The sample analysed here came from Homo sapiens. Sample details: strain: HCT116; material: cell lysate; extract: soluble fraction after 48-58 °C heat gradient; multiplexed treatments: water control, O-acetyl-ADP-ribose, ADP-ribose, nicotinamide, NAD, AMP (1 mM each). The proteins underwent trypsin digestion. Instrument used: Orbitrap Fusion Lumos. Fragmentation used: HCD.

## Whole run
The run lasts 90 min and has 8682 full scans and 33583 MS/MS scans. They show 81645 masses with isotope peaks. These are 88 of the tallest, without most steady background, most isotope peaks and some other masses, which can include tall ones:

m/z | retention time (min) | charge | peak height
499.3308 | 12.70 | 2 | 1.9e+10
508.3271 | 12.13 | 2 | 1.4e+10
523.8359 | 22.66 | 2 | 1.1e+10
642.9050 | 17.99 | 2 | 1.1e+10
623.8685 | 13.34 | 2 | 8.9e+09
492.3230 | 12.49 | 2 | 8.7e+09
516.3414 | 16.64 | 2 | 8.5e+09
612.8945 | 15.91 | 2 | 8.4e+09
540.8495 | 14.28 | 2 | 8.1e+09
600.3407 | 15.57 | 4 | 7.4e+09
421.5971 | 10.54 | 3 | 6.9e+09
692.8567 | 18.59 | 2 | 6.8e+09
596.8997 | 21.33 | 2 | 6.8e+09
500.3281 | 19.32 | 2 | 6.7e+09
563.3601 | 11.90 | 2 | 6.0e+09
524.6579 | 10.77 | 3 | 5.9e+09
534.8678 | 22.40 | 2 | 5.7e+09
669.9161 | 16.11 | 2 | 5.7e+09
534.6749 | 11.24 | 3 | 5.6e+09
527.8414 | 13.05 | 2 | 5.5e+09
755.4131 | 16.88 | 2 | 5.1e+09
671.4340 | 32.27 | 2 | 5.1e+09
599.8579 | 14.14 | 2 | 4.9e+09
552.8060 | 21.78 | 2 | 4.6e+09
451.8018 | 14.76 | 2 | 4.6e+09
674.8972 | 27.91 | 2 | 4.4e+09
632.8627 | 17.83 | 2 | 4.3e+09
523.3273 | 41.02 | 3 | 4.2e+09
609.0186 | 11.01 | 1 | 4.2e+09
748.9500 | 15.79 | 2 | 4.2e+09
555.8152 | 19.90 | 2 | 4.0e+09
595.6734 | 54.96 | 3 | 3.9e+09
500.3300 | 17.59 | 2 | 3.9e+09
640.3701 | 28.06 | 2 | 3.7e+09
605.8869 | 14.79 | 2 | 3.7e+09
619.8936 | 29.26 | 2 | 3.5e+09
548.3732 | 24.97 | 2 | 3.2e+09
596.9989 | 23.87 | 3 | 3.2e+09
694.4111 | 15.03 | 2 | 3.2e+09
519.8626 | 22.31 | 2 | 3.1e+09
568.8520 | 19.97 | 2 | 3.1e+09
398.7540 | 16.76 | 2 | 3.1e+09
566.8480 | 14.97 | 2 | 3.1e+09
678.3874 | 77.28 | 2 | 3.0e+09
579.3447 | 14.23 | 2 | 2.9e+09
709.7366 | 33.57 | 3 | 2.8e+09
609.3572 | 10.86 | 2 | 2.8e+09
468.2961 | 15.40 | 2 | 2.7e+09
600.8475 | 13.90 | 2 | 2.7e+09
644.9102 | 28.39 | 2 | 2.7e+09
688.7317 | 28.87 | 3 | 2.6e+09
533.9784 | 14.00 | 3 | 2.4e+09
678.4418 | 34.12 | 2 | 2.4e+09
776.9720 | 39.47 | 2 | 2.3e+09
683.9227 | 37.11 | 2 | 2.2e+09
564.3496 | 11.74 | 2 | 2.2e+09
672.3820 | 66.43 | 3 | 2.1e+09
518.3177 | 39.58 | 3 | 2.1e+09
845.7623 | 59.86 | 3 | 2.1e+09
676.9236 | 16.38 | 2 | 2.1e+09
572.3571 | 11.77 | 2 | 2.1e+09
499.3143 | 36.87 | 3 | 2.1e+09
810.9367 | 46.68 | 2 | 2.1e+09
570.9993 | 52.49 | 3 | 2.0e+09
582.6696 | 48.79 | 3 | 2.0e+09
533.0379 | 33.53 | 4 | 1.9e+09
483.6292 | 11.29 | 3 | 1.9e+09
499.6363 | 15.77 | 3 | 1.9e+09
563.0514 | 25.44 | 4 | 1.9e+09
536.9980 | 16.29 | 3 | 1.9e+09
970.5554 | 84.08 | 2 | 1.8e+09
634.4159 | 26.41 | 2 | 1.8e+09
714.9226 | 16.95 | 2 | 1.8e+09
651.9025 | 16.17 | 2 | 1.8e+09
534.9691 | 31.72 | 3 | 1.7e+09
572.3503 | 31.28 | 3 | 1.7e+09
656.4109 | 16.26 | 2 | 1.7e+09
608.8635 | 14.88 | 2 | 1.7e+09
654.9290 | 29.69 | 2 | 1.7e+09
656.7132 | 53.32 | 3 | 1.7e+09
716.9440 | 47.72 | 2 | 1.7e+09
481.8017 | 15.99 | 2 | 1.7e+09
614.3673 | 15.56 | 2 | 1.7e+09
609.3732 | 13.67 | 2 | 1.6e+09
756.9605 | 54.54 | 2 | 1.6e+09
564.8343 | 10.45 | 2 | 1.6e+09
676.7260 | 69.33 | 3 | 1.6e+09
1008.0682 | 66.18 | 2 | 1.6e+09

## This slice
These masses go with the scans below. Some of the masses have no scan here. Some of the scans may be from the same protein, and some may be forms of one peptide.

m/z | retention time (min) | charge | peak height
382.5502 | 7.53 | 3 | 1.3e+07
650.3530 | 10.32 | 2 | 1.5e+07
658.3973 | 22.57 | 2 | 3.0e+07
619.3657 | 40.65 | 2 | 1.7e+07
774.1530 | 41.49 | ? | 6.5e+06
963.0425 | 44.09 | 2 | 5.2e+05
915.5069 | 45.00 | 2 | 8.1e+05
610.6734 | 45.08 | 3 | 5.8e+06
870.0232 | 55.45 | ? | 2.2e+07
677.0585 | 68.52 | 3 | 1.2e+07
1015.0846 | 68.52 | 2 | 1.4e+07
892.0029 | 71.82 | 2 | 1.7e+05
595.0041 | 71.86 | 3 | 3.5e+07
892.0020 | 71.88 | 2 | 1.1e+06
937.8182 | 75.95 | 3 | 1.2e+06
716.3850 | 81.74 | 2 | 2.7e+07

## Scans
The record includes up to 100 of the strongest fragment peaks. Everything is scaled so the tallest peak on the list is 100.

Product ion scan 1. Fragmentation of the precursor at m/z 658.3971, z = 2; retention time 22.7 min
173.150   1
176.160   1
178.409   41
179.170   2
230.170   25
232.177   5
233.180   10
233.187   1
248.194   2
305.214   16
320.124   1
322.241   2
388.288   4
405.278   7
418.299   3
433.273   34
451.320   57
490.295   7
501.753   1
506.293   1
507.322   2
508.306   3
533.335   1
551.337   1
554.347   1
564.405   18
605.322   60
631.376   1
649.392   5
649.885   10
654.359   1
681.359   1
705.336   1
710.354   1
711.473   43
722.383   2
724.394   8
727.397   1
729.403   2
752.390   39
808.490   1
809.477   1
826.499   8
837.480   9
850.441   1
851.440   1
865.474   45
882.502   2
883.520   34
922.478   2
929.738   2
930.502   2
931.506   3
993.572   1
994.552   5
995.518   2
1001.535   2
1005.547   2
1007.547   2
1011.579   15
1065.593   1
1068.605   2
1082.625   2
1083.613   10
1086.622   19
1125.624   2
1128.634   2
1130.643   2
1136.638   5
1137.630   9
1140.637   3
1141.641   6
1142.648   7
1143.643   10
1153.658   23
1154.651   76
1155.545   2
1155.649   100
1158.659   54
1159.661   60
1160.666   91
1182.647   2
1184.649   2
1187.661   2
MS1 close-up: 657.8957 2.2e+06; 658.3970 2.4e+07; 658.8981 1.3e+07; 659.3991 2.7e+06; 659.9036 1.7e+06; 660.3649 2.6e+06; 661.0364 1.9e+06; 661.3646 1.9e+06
Peptide: no confident match

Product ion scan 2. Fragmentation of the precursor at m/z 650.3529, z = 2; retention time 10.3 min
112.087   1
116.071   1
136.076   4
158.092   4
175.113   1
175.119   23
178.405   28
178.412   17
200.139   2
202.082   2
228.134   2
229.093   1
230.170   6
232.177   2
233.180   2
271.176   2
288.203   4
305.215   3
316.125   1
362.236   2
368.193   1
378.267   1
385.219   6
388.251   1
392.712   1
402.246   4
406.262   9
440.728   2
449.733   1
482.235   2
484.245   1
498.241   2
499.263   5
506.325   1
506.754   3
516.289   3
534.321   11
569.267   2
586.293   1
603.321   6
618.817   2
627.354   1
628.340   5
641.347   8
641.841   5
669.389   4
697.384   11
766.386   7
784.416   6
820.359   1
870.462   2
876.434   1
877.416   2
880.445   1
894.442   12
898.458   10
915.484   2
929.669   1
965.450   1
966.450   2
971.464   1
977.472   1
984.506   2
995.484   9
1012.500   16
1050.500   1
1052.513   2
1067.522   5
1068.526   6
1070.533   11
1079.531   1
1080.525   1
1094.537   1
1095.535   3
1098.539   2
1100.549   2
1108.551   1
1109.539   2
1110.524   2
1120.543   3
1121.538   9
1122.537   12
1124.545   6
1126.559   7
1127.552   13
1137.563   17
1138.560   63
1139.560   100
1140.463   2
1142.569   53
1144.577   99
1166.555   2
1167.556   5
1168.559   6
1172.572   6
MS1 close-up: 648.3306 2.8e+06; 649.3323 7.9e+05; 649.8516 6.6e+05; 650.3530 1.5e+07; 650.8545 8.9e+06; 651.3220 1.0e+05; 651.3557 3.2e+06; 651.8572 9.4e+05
Peptide: [+304.2071]-TQYSNNIR
Estimated probability: 99%
Protein: Ubiquitin-like modifier-activating enzyme 1 (UBA1, P22314)
Interpreted peaks: 112.087 imm(R-NH3) | 136.076 imm(Y) | 158.092 y1-NH3 | 175.119 y1 | 271.176 y2-NH3 | 288.203 y2 | 305.215 intact tag | 316.125 int. SNN | 378.267 a1 | 385.219 y3-NH3 | 402.246 y3 | 406.262 b1 | 499.263 y4-NH3 | 506.325 a2 | 516.289 y4 | 534.321 b2 | 586.293 y5-NH3 | 603.321 y5 | 641.347 parent-H2O++ | 641.841 parent-NH3++ | 669.389 a3 | 697.384 b3 | 766.386 y6 | 784.416 b4 | 870.462 a5 | 876.434 y7-H2O | 877.416 y7-NH3 | 880.445 b5-H2O | 894.442 y7 | 898.458 b5 | 984.506 a6 | 995.484 b6-NH3 | 1012.500 b6 | 1108.551 b7-NH3

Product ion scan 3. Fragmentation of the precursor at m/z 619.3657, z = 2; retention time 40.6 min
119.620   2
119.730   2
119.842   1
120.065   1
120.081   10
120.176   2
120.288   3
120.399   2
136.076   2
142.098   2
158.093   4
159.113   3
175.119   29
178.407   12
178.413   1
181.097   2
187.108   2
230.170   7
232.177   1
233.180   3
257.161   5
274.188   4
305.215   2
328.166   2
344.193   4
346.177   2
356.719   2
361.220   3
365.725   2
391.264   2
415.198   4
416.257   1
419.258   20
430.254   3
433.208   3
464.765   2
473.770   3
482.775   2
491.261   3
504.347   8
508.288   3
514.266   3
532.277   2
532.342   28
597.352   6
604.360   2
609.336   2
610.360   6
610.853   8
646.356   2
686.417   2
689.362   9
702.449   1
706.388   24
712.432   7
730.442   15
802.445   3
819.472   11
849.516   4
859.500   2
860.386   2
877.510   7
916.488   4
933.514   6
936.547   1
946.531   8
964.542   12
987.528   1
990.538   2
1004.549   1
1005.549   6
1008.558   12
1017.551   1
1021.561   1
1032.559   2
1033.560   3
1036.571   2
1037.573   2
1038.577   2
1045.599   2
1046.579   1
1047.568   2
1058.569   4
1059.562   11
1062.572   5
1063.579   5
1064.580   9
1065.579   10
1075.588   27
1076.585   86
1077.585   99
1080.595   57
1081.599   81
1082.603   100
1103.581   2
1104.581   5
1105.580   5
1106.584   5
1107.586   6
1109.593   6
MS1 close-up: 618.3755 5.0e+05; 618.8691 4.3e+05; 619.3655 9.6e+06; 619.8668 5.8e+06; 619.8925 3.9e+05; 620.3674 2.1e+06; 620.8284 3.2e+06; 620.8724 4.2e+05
Peptide: [+304.2071]-NLPTFSVR
Estimated probability: 99%
Protein: Proteasome subunit beta type-2 (PSMB2, P49721)
Interpreted peaks: 120.081 imm(F) | 158.093 y1-NH3 | 175.119 y1 | 257.161 y2-NH3 | 274.188 y2 | 305.215 intact tag | 328.166 int. PTF-H2O | 344.193 y3-NH3 | 346.177 int. PTF | 361.220 y3 | 391.264 a1 | 419.258 b1 | 433.208 int. PTFS | 491.261 y4-NH3 | 504.347 a2 | 508.288 y4 | 532.277 int. PTFSV | 532.342 b2 | 609.336 y5 | 610.360 parent-H2O++ | 610.853 parent-NH3++ | 689.362 y6-NH3 | 702.449 a4 | 706.388 y6 | 712.432 b4-H2O | 730.442 b4 | 802.445 y7-NH3 | 819.472 y7 | 849.516 a5 | 859.500 b5-H2O | 877.510 b5 | 936.547 a6 | 946.531 b6-H2O | 964.542 b6 | 1045.599 b7-H2O | 1046.579 b7-NH3

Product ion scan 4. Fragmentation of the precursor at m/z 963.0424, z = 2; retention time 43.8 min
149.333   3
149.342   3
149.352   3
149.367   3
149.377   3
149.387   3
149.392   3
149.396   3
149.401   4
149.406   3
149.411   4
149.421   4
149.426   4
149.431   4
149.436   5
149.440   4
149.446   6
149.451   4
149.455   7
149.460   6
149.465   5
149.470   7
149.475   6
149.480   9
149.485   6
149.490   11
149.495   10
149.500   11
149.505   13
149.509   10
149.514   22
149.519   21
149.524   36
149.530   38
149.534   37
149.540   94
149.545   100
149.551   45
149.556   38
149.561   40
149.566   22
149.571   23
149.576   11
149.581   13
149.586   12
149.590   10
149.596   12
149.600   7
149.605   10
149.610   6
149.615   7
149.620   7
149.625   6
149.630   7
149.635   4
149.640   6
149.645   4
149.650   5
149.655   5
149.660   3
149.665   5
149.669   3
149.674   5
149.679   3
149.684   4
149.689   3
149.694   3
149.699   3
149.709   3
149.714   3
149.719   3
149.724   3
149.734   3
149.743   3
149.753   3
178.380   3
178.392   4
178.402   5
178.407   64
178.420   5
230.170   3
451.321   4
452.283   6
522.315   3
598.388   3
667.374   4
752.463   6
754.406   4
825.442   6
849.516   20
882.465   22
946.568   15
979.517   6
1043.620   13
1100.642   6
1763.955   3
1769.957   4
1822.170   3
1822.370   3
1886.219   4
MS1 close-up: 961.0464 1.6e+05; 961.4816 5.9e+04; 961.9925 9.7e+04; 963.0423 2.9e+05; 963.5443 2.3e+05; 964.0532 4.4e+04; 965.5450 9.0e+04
Peptide: [+304.2071]-FTNSAGPPPPGFK[+304.2071]
Estimated probability: 90%
Protein: Store-operated calcium entry-associated regulatory factor (SARAF, Q96BY9)
Interpreted peaks: 451.321 y1 | 452.283 b1 | 522.315 y7++ | 598.388 y2 | 667.374 b3 | 752.463 y4 | 754.406 b4 | 825.442 b5 | 849.516 y5 | 882.465 b6 | 946.568 y6 | 979.517 b7 | 1043.620 y7 | 1100.642 y8

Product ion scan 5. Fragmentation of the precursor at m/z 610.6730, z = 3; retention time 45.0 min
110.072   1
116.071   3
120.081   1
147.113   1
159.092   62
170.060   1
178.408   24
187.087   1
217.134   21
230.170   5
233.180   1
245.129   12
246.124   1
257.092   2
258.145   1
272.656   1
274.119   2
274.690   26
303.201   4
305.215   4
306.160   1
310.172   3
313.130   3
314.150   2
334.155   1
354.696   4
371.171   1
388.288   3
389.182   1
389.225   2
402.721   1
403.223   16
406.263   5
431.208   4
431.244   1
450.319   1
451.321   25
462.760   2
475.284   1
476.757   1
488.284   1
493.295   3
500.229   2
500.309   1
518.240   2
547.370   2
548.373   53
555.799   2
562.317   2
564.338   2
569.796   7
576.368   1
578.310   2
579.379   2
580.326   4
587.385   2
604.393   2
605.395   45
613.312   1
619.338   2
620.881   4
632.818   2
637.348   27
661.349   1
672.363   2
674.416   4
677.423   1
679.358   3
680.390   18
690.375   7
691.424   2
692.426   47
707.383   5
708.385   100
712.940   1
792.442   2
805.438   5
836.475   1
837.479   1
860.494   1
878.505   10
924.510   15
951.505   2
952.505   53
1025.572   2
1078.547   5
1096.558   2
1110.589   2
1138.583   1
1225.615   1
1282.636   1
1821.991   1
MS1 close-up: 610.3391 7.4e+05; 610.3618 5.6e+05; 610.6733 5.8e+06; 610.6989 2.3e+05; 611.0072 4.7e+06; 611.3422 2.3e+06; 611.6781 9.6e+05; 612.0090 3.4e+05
Peptide: [+304.2071]-TSSGAPFWSGPK[+304.2071]
Estimated probability: 99%
Protein: Ubiquitin-like modifier-activating enzyme 1 (UBA1, P22314)
Interpreted peaks: 120.081 imm(F) | 159.092 imm(W) | 217.134 int. PF-CO | 245.129 int. PF | 246.124 int. WS-CO | 274.119 int. WS | 274.690 y2++ | 303.201 y3++ | 305.215 intact tag | 306.160 int. FW-CO | 334.155 int. FW | 406.263 b1 | 431.208 int. PFW | 431.244 y5-NH3++ | 451.321 y1 | 475.284 b2-H2O | 493.295 b2 | 518.240 int. PFWS | 548.373 y2 | 562.317 b3-H2O | 580.326 b3 | 587.385 y3-H2O | 605.395 y3 | 619.338 b4-H2O | 637.348 b4 | 674.416 y4-H2O | 680.390 a5 | 690.375 b5-H2O | 692.426 y4 | 708.385 b5 | 805.438 b6 | 860.494 y5-H2O | 878.505 y5 | 924.510 a7 | 952.505 b7 | 1025.572 y6 | 1110.589 a8 | 1138.583 b8 | 1225.615 b9 | 1282.636 b10

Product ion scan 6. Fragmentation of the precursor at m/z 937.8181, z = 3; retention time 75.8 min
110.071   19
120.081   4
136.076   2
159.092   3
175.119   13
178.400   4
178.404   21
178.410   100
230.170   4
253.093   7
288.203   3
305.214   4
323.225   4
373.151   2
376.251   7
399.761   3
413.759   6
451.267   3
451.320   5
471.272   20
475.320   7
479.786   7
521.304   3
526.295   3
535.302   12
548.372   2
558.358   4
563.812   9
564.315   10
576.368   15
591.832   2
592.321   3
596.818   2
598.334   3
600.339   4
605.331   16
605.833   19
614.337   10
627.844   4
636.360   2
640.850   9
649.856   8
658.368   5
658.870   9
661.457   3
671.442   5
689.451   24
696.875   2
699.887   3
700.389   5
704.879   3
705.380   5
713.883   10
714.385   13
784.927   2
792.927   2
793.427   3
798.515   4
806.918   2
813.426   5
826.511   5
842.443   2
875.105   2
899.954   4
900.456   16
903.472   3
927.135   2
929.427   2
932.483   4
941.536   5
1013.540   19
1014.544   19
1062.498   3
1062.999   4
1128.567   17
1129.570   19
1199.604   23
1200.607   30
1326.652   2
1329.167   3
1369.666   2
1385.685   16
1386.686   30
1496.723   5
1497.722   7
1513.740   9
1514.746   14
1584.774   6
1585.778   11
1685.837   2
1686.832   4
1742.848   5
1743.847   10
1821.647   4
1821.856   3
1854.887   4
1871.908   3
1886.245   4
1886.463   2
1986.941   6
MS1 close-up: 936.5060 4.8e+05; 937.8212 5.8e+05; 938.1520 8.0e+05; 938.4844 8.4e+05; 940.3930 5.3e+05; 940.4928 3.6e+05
Peptide: [+304.2071]-AVTLHDQGTAQWADLSSQFYLR
Estimated probability: 99%
Protein: Ubiquitin-like modifier-activating enzyme 1 (UBA1, P22314)
Interpreted peaks: 110.071 imm(H) | 120.081 imm(F) | 136.076 imm(Y) | 159.092 imm(W) | 175.119 y1 | 253.093 int. HD | 288.203 y2 | 305.214 intact tag | 373.151 int. WAD | 376.251 b1 | 413.759 b5++ | 451.267 y3 | 471.272 b6++ | 475.320 b2 | 526.295 b7-H2O++ | 535.302 b7++ | 548.372 a3 | 558.358 b3-H2O | 563.812 b8++ | 564.315 b8++ M+1 | 576.368 b3 | 598.334 y4 | 605.331 b9-H2O++ | 605.833 b9-H2O++ M+1 | 614.337 b9++ | 640.850 b10-H2O++ | 649.856 b10++ | 661.457 a4 | 671.442 b4-H2O | 689.451 b4 | 704.879 b11-H2O++ | 705.380 b11-H2O++ M+1 | 713.883 b11++ | 714.385 b11++ M+1 | 798.515 a5 | 806.918 b12++ | 813.426 y6 | 826.511 b5 | 842.443 b13++ | 899.954 b14++ | 900.456 y7 | 941.536 b6 | 1013.540 y8 | 1014.544 y8 M+1 | 1128.567 y9 | 1129.570 y9 M+1 | 1199.604 y10 | 1200.607 y10 M+1 | 1385.685 y11 | 1496.723 y12-NH3 | 1497.722 y12-NH3 M+1 | 1513.740 y12 | 1514.746 y12 M+1 | 1584.774 y13 | 1585.778 y13 M+1 | 1685.837 y14 | 1686.832 y14 M+1 | 1742.848 y15

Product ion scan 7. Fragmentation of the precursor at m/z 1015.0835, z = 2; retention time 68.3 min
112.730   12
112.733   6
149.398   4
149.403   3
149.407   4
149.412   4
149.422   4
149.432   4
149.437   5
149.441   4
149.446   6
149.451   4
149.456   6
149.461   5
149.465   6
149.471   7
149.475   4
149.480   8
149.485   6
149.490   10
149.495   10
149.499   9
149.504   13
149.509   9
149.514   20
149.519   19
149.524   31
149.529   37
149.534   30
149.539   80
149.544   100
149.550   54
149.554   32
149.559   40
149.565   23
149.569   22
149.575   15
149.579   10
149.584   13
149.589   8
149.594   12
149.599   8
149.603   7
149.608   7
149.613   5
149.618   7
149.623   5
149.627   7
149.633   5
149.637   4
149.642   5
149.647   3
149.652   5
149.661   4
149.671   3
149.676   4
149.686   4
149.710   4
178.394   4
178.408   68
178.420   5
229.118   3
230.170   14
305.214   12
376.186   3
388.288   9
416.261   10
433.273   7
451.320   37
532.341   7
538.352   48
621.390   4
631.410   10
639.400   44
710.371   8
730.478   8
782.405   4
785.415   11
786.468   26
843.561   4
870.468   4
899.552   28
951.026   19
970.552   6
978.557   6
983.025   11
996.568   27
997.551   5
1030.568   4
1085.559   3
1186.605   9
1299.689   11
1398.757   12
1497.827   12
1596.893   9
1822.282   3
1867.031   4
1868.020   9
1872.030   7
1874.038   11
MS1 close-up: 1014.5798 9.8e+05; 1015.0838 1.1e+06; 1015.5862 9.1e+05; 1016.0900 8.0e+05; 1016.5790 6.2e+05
Peptide: [+304.2071]-QVVVLTNTPLEDQLR
Estimated probability: 80%
Protein: Ubiquitin-like modifier-activating enzyme 1 (UBA1, P22314), if the peptide is right
Interpreted peaks: 305.214 intact tag | 416.261 y3 | 433.273 b1 | 532.341 b2 | 631.410 b3 | 730.478 b4 | 843.561 b5 | 870.468 y7 | 1085.559 y9 | 1186.605 y10 | 1299.689 y11 | 1398.757 y12 | 1497.827 y13 | 1596.893 y14

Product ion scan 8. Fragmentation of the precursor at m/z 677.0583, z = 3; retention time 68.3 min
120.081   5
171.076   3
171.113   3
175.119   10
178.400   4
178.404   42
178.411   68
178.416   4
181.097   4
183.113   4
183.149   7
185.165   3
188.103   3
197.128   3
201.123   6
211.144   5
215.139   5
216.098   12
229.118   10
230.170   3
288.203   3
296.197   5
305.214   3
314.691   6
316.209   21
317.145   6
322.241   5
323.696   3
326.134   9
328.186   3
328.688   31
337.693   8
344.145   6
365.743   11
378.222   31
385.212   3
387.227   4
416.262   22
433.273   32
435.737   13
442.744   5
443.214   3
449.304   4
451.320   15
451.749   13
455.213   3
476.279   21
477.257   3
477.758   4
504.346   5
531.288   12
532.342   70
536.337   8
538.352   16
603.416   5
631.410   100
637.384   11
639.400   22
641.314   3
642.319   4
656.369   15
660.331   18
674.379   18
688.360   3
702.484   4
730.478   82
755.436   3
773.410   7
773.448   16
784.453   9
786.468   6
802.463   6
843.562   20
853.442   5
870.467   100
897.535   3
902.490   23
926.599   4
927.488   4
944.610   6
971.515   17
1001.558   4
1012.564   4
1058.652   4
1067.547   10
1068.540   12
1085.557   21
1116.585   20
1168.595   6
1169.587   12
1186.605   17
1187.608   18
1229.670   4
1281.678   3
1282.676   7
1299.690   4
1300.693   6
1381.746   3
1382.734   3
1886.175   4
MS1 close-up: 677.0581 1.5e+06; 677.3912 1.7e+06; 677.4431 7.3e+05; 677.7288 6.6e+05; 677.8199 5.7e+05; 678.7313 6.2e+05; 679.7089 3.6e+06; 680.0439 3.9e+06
Peptide: [+304.2071]-QVVVLTNTPLEDQLR
Estimated probability: 99%
Protein: Ubiquitin-like modifier-activating enzyme 1 (UBA1, P22314)
Interpreted peaks: 175.119 y1 | 183.149 int. PL-CO | 188.103 int. TN-CO | 197.128 int. LT-H2O | 211.144 int. PL | 215.139 int. LT | 216.098 int. TN | 288.203 y2 | 305.214 intact tag | 317.145 int. TNT | 416.262 y3 | 433.273 b1 | 435.737 y7++ | 455.213 int. PLED | 477.257 y8-H2O++ | 477.758 y8-H2O++ M+1 | 504.346 a2 | 531.288 y4 | 532.342 b2 | 603.416 a3 | 631.410 b3 | 642.319 y5-H2O | 660.331 y5 | 702.484 a4 | 730.478 b4 | 773.410 y6 | 843.562 b5 | 853.442 y7-NH3 | 870.467 y7 | 926.599 b6-H2O | 944.610 b6 | 971.515 y8 | 1058.652 b7 | 1067.547 y9-H2O | 1068.540 y9-NH3 | 1085.557 y9 | 1168.595 y10-H2O | 1169.587 y10-NH3 | 1186.605 y10 | 1187.608 y10 M+1 | 1281.678 y11-H2O | 1299.690 y11 | 1300.693 y11 M+1

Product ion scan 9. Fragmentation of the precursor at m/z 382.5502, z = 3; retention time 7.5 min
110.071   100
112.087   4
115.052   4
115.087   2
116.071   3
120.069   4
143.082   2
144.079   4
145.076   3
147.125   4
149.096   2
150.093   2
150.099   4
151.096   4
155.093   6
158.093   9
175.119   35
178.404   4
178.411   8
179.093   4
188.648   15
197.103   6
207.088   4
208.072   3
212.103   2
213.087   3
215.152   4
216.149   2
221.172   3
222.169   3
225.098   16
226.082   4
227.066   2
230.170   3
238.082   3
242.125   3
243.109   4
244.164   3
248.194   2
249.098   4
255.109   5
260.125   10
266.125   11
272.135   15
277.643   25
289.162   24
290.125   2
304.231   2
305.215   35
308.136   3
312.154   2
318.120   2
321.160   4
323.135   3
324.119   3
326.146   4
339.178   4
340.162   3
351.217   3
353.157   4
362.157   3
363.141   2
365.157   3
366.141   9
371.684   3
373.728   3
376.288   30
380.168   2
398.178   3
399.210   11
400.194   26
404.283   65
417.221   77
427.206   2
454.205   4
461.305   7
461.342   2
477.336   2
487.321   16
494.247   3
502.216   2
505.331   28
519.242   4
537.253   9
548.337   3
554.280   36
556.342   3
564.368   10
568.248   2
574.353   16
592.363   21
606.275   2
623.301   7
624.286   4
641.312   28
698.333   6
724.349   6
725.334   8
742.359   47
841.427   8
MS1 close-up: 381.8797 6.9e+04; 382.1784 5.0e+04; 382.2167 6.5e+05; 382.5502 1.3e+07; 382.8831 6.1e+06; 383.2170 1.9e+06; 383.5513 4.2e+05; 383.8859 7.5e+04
Peptide: [+304.2071]-VTSHQNR
Estimated probability: 99%
Protein: Ubiquitin-like modifier-activating enzyme 1 (UBA1, P22314)
Interpreted peaks: 110.071 imm(H) | 112.087 imm(R-NH3) | 158.093 y1-NH3 | 175.119 y1 | 197.103 int. SH-CO | 207.088 int. SH-H2O | 225.098 int. SH | 243.109 int. QN | 266.125 int. HQ | 272.135 y2-NH3 | 277.643 y4++ | 289.162 y2 | 305.215 intact tag | 308.136 int. TSH-H2O | 312.154 y5-H2O++ | 321.160 y5++ | 326.146 int. TSH | 353.157 int. SHQ | 371.684 y6++ | 376.288 a1 | 380.168 int. HQN | 399.210 y3-H2O | 400.194 y3-NH3 | 404.283 b1 | 417.221 y3 | 454.205 int. TSHQ | 477.336 a2 | 487.321 b2-H2O | 505.331 b2 | 537.253 y4-NH3 | 554.280 y4 | 564.368 a3 | 574.353 b3-H2O | 592.363 b3 | 623.301 y5-H2O | 624.286 y5-NH3 | 641.312 y5 | 724.349 y6-H2O | 725.334 y6-NH3 | 742.359 y6

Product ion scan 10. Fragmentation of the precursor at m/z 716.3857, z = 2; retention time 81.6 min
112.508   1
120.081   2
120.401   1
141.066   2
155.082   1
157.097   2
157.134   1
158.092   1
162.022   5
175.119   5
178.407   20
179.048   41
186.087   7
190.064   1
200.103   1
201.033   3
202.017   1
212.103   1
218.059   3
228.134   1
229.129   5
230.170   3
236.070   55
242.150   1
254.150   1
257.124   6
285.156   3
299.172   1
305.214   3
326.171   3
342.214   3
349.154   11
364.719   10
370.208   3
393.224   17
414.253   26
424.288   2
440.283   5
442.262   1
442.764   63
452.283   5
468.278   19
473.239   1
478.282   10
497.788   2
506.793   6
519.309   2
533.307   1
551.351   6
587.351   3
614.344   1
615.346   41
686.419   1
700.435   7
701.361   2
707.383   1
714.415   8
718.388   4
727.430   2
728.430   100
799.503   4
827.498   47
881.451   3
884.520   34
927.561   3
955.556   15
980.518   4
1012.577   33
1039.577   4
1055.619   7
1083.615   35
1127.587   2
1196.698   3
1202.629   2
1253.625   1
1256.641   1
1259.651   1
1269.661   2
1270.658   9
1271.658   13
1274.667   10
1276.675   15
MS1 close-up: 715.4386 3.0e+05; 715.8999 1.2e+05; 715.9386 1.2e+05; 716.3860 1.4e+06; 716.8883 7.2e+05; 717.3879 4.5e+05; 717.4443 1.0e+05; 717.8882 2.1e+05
Peptide: [+304.2071]-YFLVGAGAIGC[+57.0215]
Estimated probability: 99%
Protein: Ubiquitin-like modifier-activating enzyme 1 (UBA1, P22314)
Interpreted peaks: 120.081 imm(F) | 157.097 int. VG | 179.048 y1 | 186.087 int. GAG | 200.103 int. AGA | 218.059 y2-H2O | 228.134 int. VGA | 236.070 y2 | 242.150 int. GAI | 257.124 int. GAGA | 285.156 int. VGAG | 299.172 int. GAIG | 305.214 intact tag | 349.154 y3 | 440.283 a1 | 468.278 b1 | 587.351 a2 | 615.346 b2 | 700.435 a3 | 707.383 parent-H2O++ | 728.430 b3 | 799.503 a4 | 827.498 b4 | 884.520 b5 | 927.561 a6 | 955.556 b6 | 1012.577 b7 | 1055.619 a8 | 1083.615 b8 | 1196.698 b9

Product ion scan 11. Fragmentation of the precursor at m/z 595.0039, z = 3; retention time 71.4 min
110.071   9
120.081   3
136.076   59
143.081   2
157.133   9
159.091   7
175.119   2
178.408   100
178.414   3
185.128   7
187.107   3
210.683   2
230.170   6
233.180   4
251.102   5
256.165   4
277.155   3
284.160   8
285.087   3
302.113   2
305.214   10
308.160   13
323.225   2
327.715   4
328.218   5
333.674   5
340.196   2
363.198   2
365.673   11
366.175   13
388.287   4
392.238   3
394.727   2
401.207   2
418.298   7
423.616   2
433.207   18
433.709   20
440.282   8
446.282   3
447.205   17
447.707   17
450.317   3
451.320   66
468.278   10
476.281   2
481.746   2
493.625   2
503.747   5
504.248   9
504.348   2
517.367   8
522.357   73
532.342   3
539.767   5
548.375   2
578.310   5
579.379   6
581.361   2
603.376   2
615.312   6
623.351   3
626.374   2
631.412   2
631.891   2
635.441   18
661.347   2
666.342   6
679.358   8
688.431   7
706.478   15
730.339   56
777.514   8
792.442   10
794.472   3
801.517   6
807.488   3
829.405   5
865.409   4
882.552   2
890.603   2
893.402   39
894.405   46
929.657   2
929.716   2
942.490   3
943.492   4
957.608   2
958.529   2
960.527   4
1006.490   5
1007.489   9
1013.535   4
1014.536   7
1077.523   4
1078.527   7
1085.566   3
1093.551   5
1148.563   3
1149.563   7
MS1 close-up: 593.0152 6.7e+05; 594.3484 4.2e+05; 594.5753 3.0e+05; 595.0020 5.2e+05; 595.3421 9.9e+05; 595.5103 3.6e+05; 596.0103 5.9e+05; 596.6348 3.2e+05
Peptide: [+304.2071]-YM[+15.9949]DYLAALAK[+304.2071]
Estimated probability: 99%
Protein: Proteasome subunit beta type-2 (PSMB2, P49721)
Interpreted peaks: 136.076 imm(Y) | 256.165 int. LAA | 305.214 intact tag | 440.282 a1 | 451.320 y1 | 468.278 b1 | 504.348 y2-H2O | 522.357 y2 | 615.312 b2 | 635.441 y3 | 666.342 b3-CH4SO | 706.478 y4 | 730.339 b3 | 777.514 y5 | 829.405 b4-CH4SO | 865.409 a4 | 890.603 y6 | 893.402 b4 | 942.490 b5-CH4SO | 1006.490 b5 | 1077.523 b6 | 1148.563 b7

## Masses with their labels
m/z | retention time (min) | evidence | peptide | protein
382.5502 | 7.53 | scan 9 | [+304.2071]-VTSHQNR | UBA1
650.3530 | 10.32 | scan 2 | [+304.2071]-TQYSNNIR | UBA1
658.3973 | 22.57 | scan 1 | unlabelled | -
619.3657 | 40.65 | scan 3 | [+304.2071]-NLPTFSVR | PSMB2
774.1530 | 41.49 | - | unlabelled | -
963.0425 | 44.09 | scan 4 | [+304.2071]-FTNSAGPPPPGFK[+304.2071] | SARAF
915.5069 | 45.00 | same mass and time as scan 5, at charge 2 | [+304.2071]-TSSGAPFWSGPK[+304.2071] | UBA1
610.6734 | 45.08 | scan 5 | [+304.2071]-TSSGAPFWSGPK[+304.2071] | UBA1
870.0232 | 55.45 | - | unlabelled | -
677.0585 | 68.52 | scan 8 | [+304.2071]-QVVVLTNTPLEDQLR | UBA1
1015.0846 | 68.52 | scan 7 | [+304.2071]-QVVVLTNTPLEDQLR (uncertain) | UBA1, if the peptide is right
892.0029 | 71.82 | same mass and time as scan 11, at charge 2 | [+304.2071]-YM[+15.9949]DYLAALAK[+304.2071] | PSMB2
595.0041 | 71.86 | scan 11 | [+304.2071]-YM[+15.9949]DYLAALAK[+304.2071] | PSMB2
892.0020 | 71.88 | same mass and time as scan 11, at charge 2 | [+304.2071]-YM[+15.9949]DYLAALAK[+304.2071] | PSMB2
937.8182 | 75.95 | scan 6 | [+304.2071]-AVTLHDQGTAQWADLSSQFYLR | UBA1
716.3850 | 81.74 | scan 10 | [+304.2071]-YFLVGAGAIGC[+57.0215] | UBA1

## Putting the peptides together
- Scans 2, 5, 6, 8, 9 and 10: 6 peptides of Ubiquitin-like modifier-activating enzyme 1 (UBA1, P22314). These scans cover residues 98-119, 160-174, 471-481, 545-551, 716-723 and 735-746 of its 1058 residues. Scan 7 may belong here too.
- Scans 3 and 11: 2 peptides of Proteasome subunit beta type-2 (PSMB2, P49721). These scans cover residues 117-126 and 174-181 of its 201 residues.